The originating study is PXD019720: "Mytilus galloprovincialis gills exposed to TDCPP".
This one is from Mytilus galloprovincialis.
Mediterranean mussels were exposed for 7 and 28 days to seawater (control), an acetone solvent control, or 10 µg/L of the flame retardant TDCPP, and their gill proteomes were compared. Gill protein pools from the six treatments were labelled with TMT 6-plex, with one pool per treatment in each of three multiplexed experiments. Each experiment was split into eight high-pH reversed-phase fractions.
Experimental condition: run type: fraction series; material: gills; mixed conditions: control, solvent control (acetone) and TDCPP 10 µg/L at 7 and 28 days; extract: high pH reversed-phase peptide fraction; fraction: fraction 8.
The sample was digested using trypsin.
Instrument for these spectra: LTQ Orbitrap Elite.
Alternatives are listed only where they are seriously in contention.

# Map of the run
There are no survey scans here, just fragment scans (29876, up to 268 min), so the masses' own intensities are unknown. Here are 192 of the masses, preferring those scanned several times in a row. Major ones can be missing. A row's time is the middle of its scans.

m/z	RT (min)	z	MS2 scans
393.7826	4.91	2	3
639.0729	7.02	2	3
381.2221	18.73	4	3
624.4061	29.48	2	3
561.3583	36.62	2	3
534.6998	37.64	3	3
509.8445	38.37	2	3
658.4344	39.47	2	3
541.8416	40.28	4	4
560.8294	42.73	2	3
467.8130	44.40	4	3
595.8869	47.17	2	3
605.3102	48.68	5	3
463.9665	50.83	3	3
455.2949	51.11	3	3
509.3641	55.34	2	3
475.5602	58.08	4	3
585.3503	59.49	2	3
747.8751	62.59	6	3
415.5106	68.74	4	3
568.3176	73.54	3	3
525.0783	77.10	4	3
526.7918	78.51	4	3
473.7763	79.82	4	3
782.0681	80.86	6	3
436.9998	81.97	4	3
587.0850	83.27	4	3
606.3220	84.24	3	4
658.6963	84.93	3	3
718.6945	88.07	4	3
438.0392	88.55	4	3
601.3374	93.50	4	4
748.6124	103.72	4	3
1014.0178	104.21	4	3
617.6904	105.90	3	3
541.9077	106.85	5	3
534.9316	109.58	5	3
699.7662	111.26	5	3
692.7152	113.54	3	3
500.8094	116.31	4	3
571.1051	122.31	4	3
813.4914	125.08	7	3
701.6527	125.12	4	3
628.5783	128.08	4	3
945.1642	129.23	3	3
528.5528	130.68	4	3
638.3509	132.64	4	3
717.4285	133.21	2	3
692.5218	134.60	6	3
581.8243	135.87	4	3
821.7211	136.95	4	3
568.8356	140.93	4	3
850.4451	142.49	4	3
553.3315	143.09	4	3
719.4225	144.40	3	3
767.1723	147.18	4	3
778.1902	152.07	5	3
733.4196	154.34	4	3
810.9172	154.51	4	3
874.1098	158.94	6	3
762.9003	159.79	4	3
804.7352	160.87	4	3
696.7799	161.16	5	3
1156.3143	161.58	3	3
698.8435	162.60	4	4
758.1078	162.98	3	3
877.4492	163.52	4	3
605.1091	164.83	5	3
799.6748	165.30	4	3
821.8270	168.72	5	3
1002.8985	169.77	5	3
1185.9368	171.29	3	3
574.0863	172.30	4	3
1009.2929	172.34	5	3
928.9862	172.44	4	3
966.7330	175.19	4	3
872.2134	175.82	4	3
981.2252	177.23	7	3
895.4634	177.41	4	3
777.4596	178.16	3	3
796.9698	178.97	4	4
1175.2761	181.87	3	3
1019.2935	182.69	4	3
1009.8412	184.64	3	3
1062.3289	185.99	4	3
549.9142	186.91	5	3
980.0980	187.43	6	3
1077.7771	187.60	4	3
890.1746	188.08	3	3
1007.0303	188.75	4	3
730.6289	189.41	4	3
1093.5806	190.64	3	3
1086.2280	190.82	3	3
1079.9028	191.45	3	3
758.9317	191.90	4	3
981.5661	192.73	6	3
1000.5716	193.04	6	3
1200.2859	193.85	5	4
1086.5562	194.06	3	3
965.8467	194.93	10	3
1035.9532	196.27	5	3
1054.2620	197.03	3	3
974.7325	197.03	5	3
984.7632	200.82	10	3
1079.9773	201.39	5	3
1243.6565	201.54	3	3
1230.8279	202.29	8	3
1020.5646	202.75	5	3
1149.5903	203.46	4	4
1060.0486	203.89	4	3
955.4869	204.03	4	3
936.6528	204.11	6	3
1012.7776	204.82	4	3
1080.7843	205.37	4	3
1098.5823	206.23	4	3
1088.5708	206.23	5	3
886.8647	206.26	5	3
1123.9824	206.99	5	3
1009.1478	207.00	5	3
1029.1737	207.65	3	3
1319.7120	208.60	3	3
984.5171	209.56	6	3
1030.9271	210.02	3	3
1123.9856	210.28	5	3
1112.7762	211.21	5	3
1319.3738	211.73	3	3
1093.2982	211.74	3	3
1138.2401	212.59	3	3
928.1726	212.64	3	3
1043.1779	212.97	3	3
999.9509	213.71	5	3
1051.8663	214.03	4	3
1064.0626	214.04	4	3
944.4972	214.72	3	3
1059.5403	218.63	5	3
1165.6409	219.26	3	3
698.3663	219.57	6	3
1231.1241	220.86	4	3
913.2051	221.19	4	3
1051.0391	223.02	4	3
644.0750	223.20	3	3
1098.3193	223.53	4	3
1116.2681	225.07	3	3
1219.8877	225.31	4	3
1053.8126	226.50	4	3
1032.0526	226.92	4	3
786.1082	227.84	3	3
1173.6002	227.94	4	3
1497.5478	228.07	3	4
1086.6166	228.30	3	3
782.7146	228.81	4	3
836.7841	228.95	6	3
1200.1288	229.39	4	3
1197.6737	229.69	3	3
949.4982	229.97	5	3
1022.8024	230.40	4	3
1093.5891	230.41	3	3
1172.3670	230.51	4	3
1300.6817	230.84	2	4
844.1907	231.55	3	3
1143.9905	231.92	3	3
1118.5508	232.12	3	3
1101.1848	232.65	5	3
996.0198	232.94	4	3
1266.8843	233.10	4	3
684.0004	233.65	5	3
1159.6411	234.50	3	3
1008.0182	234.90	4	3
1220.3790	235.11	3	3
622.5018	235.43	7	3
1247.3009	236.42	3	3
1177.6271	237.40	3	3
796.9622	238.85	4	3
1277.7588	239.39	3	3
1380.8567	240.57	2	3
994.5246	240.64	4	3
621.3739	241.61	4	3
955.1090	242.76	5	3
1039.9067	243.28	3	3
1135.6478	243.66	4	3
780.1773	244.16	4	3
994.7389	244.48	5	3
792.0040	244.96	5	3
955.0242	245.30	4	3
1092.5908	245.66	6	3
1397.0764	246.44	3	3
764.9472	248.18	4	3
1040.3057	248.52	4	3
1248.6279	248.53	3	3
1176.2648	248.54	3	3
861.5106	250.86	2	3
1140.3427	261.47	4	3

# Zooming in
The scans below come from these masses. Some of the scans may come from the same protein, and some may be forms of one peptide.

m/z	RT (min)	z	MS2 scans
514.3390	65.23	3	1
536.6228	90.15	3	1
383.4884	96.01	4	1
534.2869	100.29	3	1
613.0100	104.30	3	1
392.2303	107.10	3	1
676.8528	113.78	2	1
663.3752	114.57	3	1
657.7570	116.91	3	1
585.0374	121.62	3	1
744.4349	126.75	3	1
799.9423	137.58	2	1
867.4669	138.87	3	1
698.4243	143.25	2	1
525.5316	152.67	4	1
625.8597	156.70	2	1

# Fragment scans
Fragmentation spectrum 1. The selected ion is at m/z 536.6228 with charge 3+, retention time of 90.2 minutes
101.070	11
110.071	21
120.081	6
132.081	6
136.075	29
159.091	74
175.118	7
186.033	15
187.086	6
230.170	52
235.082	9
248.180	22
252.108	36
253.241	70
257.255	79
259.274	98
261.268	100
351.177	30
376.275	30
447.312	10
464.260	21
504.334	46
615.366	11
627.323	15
Peak identities:
m/z 376.28: y(1)
m/z 447.31: y(2)
m/z 504.33: y(3)
m/z 252.11: b(2)
m/z 351.18: b(3)
m/z 464.26: b(4)
m/z 627.32: b(5)
m/z 615.37: y(4)-17
m/z 235.08: b(2)-17
m/z 101.07: Q immonium
m/z 110.07: H immonium
m/z 136.08: Y immonium
m/z 159.09: W immonium
m/z 230.17: tag ion
Rank 1: NHVIYYWQGAK(+229.16) - 99%
Protein: Advillin (MGAL_10B091153, A0A8B6C281)

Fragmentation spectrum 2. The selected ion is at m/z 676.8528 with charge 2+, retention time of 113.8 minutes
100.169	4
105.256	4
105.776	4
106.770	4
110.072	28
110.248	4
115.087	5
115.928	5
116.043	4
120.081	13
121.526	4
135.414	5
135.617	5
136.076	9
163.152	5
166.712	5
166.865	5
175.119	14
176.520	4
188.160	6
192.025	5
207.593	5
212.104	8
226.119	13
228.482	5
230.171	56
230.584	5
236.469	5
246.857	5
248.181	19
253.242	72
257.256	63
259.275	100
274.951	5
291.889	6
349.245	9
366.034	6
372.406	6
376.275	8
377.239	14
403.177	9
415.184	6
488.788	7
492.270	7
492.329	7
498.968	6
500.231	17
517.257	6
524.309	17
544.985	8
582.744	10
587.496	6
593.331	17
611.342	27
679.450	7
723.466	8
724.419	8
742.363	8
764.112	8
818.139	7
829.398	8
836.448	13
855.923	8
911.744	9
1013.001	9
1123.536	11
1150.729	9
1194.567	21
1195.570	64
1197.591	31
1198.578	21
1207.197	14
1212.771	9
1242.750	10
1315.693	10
Peak identities:
m/z 175.12: y(1)
m/z 517.26: y(4)
m/z 742.36: y(6)
m/z 829.40: y(7)
m/z 377.24: b(1)
m/z 524.31: b(2)
m/z 611.34: b(3)
m/z 836.45: b(5)
m/z 403.18: y(3)-17
m/z 500.23: y(4)-17
m/z 593.33: b(3)-18
m/z 349.25: a(1)
m/z 120.08: F immonium
m/z 230.17: tag ion
Rank 1: (+229.16)-FFSPQPNMR - 98%
Protein: PID domain-containing protein (MGAL_10B082430, A0A8B6CF89)

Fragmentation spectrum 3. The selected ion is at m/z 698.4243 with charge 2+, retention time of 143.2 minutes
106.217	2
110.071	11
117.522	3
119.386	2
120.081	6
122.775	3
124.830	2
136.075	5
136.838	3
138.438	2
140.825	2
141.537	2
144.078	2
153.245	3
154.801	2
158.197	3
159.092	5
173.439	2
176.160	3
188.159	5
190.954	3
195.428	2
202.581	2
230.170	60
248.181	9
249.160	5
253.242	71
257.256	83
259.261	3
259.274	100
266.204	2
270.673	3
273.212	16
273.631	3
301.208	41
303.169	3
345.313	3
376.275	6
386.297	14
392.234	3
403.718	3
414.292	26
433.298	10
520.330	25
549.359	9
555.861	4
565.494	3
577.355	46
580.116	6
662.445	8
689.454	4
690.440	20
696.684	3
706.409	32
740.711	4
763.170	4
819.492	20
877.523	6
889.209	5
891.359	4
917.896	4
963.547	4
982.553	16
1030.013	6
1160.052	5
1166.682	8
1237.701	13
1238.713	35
Peak identities:
m/z 376.28: y(1)
m/z 433.30: y(2)
m/z 520.33: y(3)
m/z 706.41: y(4)
m/z 819.49: y(5)
m/z 982.55: y(6)
m/z 301.21: b(1)
m/z 414.29: b(2)
m/z 577.36: b(3)
m/z 690.44: b(4)
m/z 963.55: b(6)
m/z 273.21: a(1)
m/z 386.30: a(2)
m/z 549.36: a(3)
m/z 662.45: a(4)
m/z 136.08: Y immonium
m/z 159.09: W immonium
m/z 230.17: tag ion
Rank 1: (+229.16)-AIYIWSGK(+229.16) - 99%
Protein: Advillin (MGAL_10B091153, A0A8B6C281)

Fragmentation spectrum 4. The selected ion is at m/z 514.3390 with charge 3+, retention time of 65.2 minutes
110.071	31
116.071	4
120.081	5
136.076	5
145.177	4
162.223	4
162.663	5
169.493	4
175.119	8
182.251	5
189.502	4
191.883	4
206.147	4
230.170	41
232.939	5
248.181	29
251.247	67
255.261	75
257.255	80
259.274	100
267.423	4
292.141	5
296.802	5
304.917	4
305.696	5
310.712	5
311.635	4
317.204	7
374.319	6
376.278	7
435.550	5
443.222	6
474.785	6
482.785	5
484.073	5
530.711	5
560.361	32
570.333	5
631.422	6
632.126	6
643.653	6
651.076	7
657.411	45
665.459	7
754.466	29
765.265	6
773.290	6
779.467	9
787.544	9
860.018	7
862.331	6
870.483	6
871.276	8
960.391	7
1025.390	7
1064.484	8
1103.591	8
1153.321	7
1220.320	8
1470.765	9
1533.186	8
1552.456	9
Peak identities:
m/z 376.28: y(1)
m/z 560.36: y(3)
m/z 657.41: y(4)
m/z 754.47: y(5)
m/z 317.20: b(1)
m/z 787.54: b(3)
m/z 230.17: tag ion
Rank 1: (+229.16)-SK(+229.16)LPPPSK(+229.16) - 80% or other - 20%
Protein: Uncharacterized protein (MGAL_10B006584, A0A8B6BZ76), if the peptide is right

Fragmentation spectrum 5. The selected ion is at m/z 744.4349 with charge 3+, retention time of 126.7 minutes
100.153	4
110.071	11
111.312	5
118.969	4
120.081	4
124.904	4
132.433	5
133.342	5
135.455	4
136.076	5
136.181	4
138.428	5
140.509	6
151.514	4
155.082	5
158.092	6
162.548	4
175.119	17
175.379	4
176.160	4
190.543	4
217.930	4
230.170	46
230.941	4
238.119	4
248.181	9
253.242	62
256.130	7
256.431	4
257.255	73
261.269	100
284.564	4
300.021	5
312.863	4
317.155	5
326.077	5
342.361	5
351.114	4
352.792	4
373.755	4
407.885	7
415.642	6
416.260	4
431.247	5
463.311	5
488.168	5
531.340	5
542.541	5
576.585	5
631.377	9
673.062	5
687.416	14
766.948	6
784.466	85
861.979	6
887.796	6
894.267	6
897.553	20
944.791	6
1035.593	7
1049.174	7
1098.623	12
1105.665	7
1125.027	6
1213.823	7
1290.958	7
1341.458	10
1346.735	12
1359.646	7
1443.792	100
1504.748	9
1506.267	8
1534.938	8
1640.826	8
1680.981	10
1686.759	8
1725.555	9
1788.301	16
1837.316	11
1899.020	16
Peak identities:
m/z 175.12: y(1)
m/z 416.26: y(3)
m/z 687.42: y(6)
m/z 784.47: y(7)
m/z 897.55: y(8)
m/z 1098.62: y(10)
m/z 1346.74: y(12)
m/z 1443.79: y(13)
m/z 431.25: b(2)
m/z 158.09: y(1)-17
m/z 238.12: PGT-18 internal
m/z 256.13: PGT internal
m/z 120.08: F immonium
m/z 230.17: tag ion
Rank 1: (+229.16)-NSK(+229.16)PTFSNLPGTIQLR - 99%
Protein: Protocadherin Fat 4 (MGAL_10B040811, A0A8B6CNR6)

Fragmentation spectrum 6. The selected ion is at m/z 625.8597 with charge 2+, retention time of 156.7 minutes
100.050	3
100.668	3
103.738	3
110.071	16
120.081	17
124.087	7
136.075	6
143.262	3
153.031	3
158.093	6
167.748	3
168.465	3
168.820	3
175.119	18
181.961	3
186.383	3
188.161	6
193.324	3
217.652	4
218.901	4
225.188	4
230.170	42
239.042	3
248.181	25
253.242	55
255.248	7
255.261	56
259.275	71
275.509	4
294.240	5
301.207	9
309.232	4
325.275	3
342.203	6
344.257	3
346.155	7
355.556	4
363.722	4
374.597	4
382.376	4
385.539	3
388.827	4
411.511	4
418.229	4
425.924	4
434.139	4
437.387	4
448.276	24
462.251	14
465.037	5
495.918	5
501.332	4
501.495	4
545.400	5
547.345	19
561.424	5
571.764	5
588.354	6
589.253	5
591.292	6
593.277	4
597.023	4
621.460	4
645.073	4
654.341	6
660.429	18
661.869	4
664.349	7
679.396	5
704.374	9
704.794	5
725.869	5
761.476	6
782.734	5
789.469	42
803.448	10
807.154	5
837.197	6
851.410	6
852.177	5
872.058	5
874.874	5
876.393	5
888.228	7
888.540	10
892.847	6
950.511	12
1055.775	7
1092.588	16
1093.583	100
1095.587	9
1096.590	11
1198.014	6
Peak identities:
m/z 175.12: y(1)
m/z 704.37: y(5)
m/z 803.45: y(6)
m/z 950.51: y(7)
m/z 301.21: b(1)
m/z 448.28: b(2)
m/z 547.35: b(3)
m/z 158.09: y(1)-17
m/z 120.08: F immonium
m/z 230.17: tag ion
Rank 1: (+229.16)-AFVRC(+57.02)RGR - 40% or other - 60%
Protein: Uncharacterized protein (MGAL_10B088397, A0A8B6H8T1), if the peptide is right

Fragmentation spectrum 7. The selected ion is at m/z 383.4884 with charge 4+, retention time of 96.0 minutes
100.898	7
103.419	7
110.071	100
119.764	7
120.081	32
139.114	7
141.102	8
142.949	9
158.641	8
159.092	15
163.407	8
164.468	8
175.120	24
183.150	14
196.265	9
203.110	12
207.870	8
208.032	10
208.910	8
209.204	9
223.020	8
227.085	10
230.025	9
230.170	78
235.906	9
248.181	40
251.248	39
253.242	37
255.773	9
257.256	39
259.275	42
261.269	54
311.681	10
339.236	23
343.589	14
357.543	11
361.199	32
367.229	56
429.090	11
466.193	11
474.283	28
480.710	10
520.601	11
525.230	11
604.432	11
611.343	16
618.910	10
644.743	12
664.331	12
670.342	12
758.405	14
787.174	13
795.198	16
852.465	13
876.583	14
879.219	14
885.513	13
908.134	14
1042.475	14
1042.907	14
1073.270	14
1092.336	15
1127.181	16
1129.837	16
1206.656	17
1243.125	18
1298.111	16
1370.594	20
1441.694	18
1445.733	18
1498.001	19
Peak identities:
m/z 175.12: y(1)
m/z 361.20: y(2)
m/z 474.28: y(3)
m/z 611.34: y(4)
m/z 758.41: y(5)
m/z 110.07: H immonium
m/z 120.08: F immonium
m/z 159.09: W immonium
m/z 230.17: tag ion
Rank 1: (+229.16)-K(+229.16)SVFHIWR - 85% or other - 15%
Protein: Advillin (MGAL_10B091153, A0A8B6C281)

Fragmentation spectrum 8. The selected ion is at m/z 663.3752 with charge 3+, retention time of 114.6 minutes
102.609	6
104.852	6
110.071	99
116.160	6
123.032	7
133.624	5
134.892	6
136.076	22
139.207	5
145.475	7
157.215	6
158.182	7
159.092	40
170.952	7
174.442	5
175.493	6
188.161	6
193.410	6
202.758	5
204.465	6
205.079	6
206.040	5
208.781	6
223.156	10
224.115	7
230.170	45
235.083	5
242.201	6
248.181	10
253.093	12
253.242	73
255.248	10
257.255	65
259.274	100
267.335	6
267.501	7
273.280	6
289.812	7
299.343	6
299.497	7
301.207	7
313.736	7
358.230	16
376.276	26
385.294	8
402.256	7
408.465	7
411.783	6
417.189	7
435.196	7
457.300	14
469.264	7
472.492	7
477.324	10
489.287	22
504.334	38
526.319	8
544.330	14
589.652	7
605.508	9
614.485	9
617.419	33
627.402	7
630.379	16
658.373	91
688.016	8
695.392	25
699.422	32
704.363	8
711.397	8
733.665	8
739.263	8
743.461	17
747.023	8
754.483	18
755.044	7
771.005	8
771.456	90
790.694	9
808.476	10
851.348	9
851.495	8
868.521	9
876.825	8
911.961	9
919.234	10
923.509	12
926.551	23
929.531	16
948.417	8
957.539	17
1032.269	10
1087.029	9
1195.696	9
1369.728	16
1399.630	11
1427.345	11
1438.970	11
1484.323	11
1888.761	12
Peak identities:
m/z 376.28: y(1)
m/z 504.33: y(2)
m/z 617.42: y(3)
m/z 754.48: y(4)
m/z 868.52: y(5)
m/z 358.23: b(1)
m/z 457.30: b(2)
m/z 544.33: b(3)
m/z 658.37: b(4)
m/z 771.46: b(5)
m/z 957.54: b(6)
m/z 851.50: y(5)-17
m/z 526.32: b(3)-18
m/z 630.38: a(4)
m/z 743.46: a(5)
m/z 110.07: H immonium
m/z 136.08: Y immonium
m/z 159.09: W immonium
m/z 230.17: tag ion
Rank 1: (+229.16)-QVSNIWYNHLQK(+229.16) - 99%
Protein: MYND-type domain-containing protein (MGAL_10B087247, A0A8B6FE35)

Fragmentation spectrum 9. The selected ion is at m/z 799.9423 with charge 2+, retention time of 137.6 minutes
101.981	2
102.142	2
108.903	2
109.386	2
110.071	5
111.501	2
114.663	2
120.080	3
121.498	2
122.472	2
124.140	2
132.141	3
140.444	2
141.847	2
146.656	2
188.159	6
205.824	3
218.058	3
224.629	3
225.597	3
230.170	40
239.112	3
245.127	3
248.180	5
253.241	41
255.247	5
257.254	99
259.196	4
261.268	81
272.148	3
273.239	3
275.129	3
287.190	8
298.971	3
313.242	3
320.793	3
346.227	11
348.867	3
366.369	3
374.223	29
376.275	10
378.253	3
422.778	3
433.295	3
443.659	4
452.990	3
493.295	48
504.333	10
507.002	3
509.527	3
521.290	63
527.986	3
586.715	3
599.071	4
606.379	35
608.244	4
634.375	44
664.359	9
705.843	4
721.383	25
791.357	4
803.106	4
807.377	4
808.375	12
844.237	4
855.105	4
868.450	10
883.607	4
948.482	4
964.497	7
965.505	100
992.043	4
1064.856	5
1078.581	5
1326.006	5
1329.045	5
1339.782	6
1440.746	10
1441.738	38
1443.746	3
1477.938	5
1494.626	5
Peak identities:
m/z 376.28: y(1)
m/z 504.33: y(2)
m/z 664.36: y(3)
m/z 721.38: y(4)
m/z 868.45: y(5)
m/z 965.51: y(6)
m/z 1078.58: y(7)
m/z 287.19: b(1)
m/z 374.22: b(2)
m/z 521.29: b(3)
m/z 634.38: b(4)
m/z 948.48: y(6)-17
m/z 259.20: a(1)
m/z 346.23: a(2)
m/z 493.30: a(3)
m/z 606.38: a(4)
m/z 218.06: GC(+57.02) internal
m/z 245.13: PF internal
m/z 120.08: F immonium
m/z 230.17: tag ion
Rank 1: (+229.16)-GSFIPFGC(+57.02)QK(+229.16) - 99%
Protein: Ig-like domain-containing protein (MGAL_10B006191, A0A8B6BVF8)

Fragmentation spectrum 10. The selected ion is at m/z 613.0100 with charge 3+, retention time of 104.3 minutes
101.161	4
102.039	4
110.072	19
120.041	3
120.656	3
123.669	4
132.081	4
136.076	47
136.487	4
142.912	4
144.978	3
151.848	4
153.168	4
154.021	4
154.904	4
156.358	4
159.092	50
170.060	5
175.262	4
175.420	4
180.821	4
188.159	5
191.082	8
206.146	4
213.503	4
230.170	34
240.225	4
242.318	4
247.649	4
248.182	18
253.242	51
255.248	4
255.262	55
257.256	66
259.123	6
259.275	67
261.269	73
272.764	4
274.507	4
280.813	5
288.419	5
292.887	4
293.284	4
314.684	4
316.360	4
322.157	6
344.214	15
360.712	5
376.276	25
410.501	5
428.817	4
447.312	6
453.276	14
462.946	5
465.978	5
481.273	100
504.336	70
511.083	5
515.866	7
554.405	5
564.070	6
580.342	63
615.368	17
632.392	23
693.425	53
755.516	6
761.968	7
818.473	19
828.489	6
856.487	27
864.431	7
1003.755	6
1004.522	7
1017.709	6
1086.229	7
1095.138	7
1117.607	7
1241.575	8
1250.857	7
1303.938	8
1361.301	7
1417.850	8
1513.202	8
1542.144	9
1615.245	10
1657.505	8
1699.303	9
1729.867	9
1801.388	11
Relative to scan 1, this peptide measures about 229.16 Da heavier. The peaks in common include scan 1's y(1), y(2) and y(3). Shifted by that mass: scan 1's b(2) to 481.27, b(3) to 580.34, b(4) to 693.43, b(5) to 856.49.
Peak identities:
m/z 376.28: y(1)
m/z 447.31: y(2)
m/z 504.34: y(3)
m/z 632.39: y(4)
m/z 818.47: y(5)
m/z 344.21: b(1)
m/z 481.27: b(2)
m/z 580.34: b(3)
m/z 693.43: b(4)
m/z 856.49: b(5)
m/z 615.37: y(4)-17
m/z 453.28: a(2)
m/z 828.49: a(5)
m/z 110.07: H immonium
m/z 136.08: Y immonium
m/z 159.09: W immonium
m/z 230.17: tag ion
Rank 1: (+229.16)-NHVIYYWQGAK(+229.16) - 99%
Protein: Advillin (MGAL_10B091153, A0A8B6C281)

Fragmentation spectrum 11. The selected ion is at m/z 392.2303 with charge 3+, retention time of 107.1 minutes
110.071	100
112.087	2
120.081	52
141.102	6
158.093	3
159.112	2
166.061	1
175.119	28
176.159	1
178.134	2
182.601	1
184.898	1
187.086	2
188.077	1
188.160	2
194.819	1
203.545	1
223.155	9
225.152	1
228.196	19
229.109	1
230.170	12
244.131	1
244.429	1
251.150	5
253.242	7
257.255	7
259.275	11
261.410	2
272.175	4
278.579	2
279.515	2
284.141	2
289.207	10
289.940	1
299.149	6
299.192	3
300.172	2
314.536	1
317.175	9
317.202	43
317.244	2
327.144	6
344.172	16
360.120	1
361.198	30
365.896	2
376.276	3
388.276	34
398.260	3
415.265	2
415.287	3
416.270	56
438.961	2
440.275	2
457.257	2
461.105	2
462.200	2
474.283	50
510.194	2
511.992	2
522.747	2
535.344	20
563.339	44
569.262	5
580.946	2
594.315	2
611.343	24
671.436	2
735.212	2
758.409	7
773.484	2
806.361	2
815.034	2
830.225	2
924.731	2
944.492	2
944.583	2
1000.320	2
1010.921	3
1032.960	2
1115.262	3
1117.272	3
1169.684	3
Peak identities:
m/z 175.12: y(1)
m/z 361.20: y(2)
m/z 474.28: y(3)
m/z 611.34: y(4)
m/z 758.41: y(5)
m/z 317.20: b(1)
m/z 416.27: b(2)
m/z 563.34: b(3)
m/z 158.09: y(1)-17
m/z 344.17: y(2)-17
m/z 457.26: y(3)-17
m/z 594.32: y(4)-17
m/z 398.26: b(2)-18
m/z 289.21: a(1)
m/z 388.28: a(2)
m/z 535.34: a(3)
m/z 223.16: HI-28 internal
m/z 251.15: HI internal
m/z 272.18: IW-28 internal
m/z 300.17: IW internal
m/z 110.07: H immonium
m/z 112.09: R-17 immonium
m/z 120.08: F immonium
m/z 230.17: tag ion
Rank 1: (+229.16)-SVFHIWR with an M+1 precursor - 99%
Protein: Advillin (MGAL_10B091153, A0A8B6C281)

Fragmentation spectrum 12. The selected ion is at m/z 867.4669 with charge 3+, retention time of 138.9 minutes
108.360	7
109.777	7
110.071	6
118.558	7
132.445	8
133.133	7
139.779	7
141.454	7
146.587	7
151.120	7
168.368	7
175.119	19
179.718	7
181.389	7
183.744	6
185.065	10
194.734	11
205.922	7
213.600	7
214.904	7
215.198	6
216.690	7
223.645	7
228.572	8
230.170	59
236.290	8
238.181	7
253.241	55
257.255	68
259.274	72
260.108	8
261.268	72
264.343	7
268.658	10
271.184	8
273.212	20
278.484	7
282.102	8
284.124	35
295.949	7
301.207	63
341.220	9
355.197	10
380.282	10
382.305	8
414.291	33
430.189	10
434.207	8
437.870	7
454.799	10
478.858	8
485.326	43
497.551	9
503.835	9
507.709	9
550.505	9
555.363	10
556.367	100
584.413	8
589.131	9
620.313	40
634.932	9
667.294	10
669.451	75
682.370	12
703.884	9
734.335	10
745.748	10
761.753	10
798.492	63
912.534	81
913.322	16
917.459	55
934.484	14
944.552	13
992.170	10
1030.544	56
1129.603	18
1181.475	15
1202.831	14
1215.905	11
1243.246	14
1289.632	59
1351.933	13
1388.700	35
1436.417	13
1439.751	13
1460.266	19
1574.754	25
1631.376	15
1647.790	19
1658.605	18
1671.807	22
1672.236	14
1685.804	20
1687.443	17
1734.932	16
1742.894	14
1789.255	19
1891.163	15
Peak identities: nothing assigned
Rank 1: none found

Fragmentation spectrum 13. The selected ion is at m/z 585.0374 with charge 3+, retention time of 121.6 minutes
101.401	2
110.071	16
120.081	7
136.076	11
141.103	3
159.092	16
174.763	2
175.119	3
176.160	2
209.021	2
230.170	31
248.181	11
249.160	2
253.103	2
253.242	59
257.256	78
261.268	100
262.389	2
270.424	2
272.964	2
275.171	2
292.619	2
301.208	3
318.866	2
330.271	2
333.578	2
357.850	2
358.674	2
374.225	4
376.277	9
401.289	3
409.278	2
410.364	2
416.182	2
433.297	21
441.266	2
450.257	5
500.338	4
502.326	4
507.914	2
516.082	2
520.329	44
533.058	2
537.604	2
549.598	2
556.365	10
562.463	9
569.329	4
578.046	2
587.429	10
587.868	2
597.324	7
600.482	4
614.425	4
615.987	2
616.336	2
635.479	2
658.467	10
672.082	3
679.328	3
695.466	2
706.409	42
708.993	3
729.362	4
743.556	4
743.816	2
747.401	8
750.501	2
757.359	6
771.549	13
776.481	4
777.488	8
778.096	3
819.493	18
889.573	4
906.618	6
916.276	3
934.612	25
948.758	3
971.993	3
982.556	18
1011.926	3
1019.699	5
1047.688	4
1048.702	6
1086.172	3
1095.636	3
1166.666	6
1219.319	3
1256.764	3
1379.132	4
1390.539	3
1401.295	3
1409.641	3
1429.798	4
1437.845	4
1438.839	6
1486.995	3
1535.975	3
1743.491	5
Compared with scan 3, the neutral mass is about 357.26 Da heavier. The peaks in common include that scan's y(1), y(2), y(3), y(4), y(5) and y(6). Shifted by that mass: that scan's b(1) to 658.47 (b(2) here), b(2) to 771.55 (b(3) here), b(3) to 934.61 (b(4) here), b(4) to 1047.69 (b(5) here).
Peak identities:
m/z 376.28: y(1)
m/z 433.30: y(2)
m/z 520.33: y(3)
m/z 706.41: y(4)
m/z 819.49: y(5)
m/z 982.56: y(6)
m/z 1095.64: y(7)
m/z 587.43: b(1)
m/z 658.47: b(2)
m/z 771.55: b(3)
m/z 934.61: b(4)
m/z 1047.69: b(5)
m/z 743.56: a(3)
m/z 906.62: a(4)
m/z 1019.70: a(5)
m/z 136.08: Y immonium
m/z 159.09: W immonium
m/z 230.17: tag ion
Rank 1: (+229.16)-K(+229.16)AIYIWSGK(+229.16) - 99%
Protein: Advillin (MGAL_10B091153, A0A8B6C281)

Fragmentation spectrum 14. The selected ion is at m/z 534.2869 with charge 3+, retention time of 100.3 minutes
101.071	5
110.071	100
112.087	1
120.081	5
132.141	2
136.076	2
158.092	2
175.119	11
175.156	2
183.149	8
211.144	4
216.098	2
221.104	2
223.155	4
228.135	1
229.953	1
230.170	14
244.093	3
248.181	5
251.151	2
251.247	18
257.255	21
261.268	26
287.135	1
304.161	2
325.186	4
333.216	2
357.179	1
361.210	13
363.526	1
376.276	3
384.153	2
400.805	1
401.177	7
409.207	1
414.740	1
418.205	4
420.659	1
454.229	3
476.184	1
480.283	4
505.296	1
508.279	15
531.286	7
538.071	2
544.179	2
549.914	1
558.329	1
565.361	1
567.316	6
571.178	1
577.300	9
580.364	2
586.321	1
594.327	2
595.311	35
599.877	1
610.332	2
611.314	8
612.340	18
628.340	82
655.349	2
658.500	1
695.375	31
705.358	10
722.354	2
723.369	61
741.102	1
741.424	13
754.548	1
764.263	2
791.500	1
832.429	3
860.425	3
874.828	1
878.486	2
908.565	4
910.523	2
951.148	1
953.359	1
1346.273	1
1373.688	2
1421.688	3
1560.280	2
Peak identities:
m/z 175.12: y(1)
m/z 304.16: y(2)
m/z 418.21: y(3)
m/z 531.29: y(4)
m/z 628.34: y(5)
m/z 741.42: y(6)
m/z 878.49: y(7)
m/z 361.21: b(1)
m/z 508.28: b(2)
m/z 595.31: b(3)
m/z 723.37: b(4)
m/z 860.43: b(5)
m/z 158.09: y(1)-17
m/z 287.14: y(2)-17
m/z 401.18: y(3)-17
m/z 610.33: y(5)-18
m/z 611.31: y(5)-17
m/z 577.30: b(3)-18
m/z 705.36: b(4)-18
m/z 333.22: a(1)
m/z 480.28: a(2)
m/z 567.32: a(3)
m/z 695.38: a(4)
m/z 832.43: a(5)
m/z 183.15: LP-28 internal
m/z 211.14: LP internal
m/z 216.10: SQ internal
m/z 223.16: HL-28 internal
m/z 228.14: LN internal
m/z 244.09: NE internal
m/z 251.15: HL internal
m/z 325.19: PLN internal
m/z 357.18: LNE internal
m/z 454.23: PLNE internal
m/z 101.07: Q immonium
m/z 110.07: H immonium
m/z 112.09: R-17 immonium
m/z 120.08: F immonium
m/z 230.17: tag ion
Rank 1: (+229.16)-MFSQHLPLNER - 99%
Protein: Advillin (MGAL_10B091153, A0A8B6C281)

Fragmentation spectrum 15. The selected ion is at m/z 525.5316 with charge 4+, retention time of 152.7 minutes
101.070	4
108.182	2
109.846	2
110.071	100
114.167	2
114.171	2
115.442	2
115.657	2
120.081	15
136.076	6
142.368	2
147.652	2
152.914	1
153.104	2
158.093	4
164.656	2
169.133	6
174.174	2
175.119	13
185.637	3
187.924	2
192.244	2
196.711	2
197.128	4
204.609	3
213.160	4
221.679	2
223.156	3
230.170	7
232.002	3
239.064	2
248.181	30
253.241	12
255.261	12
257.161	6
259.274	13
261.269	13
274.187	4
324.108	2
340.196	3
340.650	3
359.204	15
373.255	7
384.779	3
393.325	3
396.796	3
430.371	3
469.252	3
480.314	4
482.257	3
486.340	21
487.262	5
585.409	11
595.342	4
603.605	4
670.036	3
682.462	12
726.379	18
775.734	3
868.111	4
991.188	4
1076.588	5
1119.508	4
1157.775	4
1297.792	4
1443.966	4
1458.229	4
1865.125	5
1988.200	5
Peak identities:
m/z 175.12: y(1)
m/z 359.20: y(3)
m/z 487.26: y(4)
m/z 482.26: b(2)
m/z 595.34: b(3)
m/z 726.38: b(4)
m/z 158.09: y(1)-17
m/z 469.25: y(4)-18
m/z 101.07: Q immonium
m/z 110.07: H immonium
m/z 120.08: F immonium
m/z 136.08: Y immonium
m/z 230.17: tag ion
Rank 1: (+229.16)-DHIMHVVYQFLQPSR - 80% or other - 20%
Protein: Guanylate kinase-like domain-containing protein (MGAL_10B047624, A0A8B6F3U8), if the peptide is right

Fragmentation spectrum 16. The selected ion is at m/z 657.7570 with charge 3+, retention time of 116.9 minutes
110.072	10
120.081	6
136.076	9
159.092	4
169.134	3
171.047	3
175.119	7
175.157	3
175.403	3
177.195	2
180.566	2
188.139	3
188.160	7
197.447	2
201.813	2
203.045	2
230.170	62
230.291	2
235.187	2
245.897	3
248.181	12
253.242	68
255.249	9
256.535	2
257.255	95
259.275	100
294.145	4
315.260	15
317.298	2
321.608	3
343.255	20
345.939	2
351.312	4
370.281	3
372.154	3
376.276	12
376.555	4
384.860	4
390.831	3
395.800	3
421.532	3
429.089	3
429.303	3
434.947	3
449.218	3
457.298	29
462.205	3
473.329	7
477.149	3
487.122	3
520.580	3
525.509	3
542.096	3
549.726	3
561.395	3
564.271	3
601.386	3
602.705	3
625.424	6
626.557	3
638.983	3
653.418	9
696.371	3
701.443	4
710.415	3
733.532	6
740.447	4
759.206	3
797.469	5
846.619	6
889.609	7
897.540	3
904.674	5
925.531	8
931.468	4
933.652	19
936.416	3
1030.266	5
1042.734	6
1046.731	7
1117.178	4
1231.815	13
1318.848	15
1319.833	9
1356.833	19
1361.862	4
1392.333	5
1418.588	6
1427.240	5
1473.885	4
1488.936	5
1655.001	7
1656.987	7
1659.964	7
Peak identities:
m/z 376.28: y(1)
m/z 733.53: y(2)
m/z 846.62: y(3)
m/z 933.65: y(4)
m/z 1046.73: y(5)
m/z 1231.82: y(7)
m/z 1318.85: y(8)
m/z 343.26: b(1)
m/z 457.30: b(2)
m/z 653.42: b(4)
m/z 740.45: b(5)
m/z 797.47: b(6)
m/z 925.53: b(7)
m/z 315.26: a(1)
m/z 429.30: a(2)
m/z 625.42: a(4)
m/z 897.54: a(7)
m/z 230.17: tag ion
Rank 1: (+229.16)-LNPVSGQISLK(+229.16)K(+229.16) - 99%
Protein: Protocadherin Fat 4 (MGAL_10B040811, A0A8B6CNR6)

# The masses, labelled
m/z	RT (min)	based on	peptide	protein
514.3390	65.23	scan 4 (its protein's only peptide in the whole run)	(+229.16)-SK(+229.16)LPPPSK(+229.16) (uncertain)	Uncharacterized protein (A0A8B6BZ76), if the peptide is right (rests on one peptide)
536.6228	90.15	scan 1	NHVIYYWQGAK(+229.16)	Advillin (A0A8B6C281)
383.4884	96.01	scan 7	(+229.16)-K(+229.16)SVFHIWR	Advillin (A0A8B6C281)
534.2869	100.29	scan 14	(+229.16)-MFSQHLPLNER	Advillin (A0A8B6C281)
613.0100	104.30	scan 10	(+229.16)-NHVIYYWQGAK(+229.16)	Advillin (A0A8B6C281)
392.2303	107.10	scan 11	(+229.16)-SVFHIWR with an M+1 precursor	Advillin (A0A8B6C281)
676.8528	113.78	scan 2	(+229.16)-FFSPQPNMR	PID domain-containing protein (A0A8B6CF89)
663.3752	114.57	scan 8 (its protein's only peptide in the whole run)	(+229.16)-QVSNIWYNHLQK(+229.16)	MYND-type domain-containing protein (A0A8B6FE35) (rests on one peptide)
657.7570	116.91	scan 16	(+229.16)-LNPVSGQISLK(+229.16)K(+229.16)	Protocadherin Fat 4 (A0A8B6CNR6)
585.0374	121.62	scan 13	(+229.16)-K(+229.16)AIYIWSGK(+229.16)	Advillin (A0A8B6C281)
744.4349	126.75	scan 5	(+229.16)-NSK(+229.16)PTFSNLPGTIQLR	Protocadherin Fat 4 (A0A8B6CNR6)
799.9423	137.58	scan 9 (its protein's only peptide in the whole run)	(+229.16)-GSFIPFGC(+57.02)QK(+229.16)	Ig-like domain-containing protein (A0A8B6BVF8) (rests on one peptide)
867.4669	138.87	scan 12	unlabelled	-
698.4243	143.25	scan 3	(+229.16)-AIYIWSGK(+229.16)	Advillin (A0A8B6C281)
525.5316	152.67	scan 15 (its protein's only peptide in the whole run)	(+229.16)-DHIMHVVYQFLQPSR (uncertain)	Guanylate kinase-like domain-containing protein (A0A8B6F3U8), if the peptide is right (rests on one peptide)
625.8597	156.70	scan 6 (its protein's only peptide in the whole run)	(+229.16)-AFVRC(+57.02)RGR (only a guess)	Uncharacterized protein (A0A8B6H8T1), if the peptide is right (rests on one peptide)

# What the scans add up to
- Scans 1, 3, 7, 10, 11, 13 and 14: 6 peptides of Advillin (MGAL_10B091153, A0A8B6C281). These scans cover residues 17-24, 230-240, 445-455 and 561-569 of its 794 residues.
- Scans 5 and 16: 2 peptides of Protocadherin Fat 4 (MGAL_10B040811, A0A8B6CNR6). These scans cover residues 1120-1135 and 2217-2228 of its 3440 residues.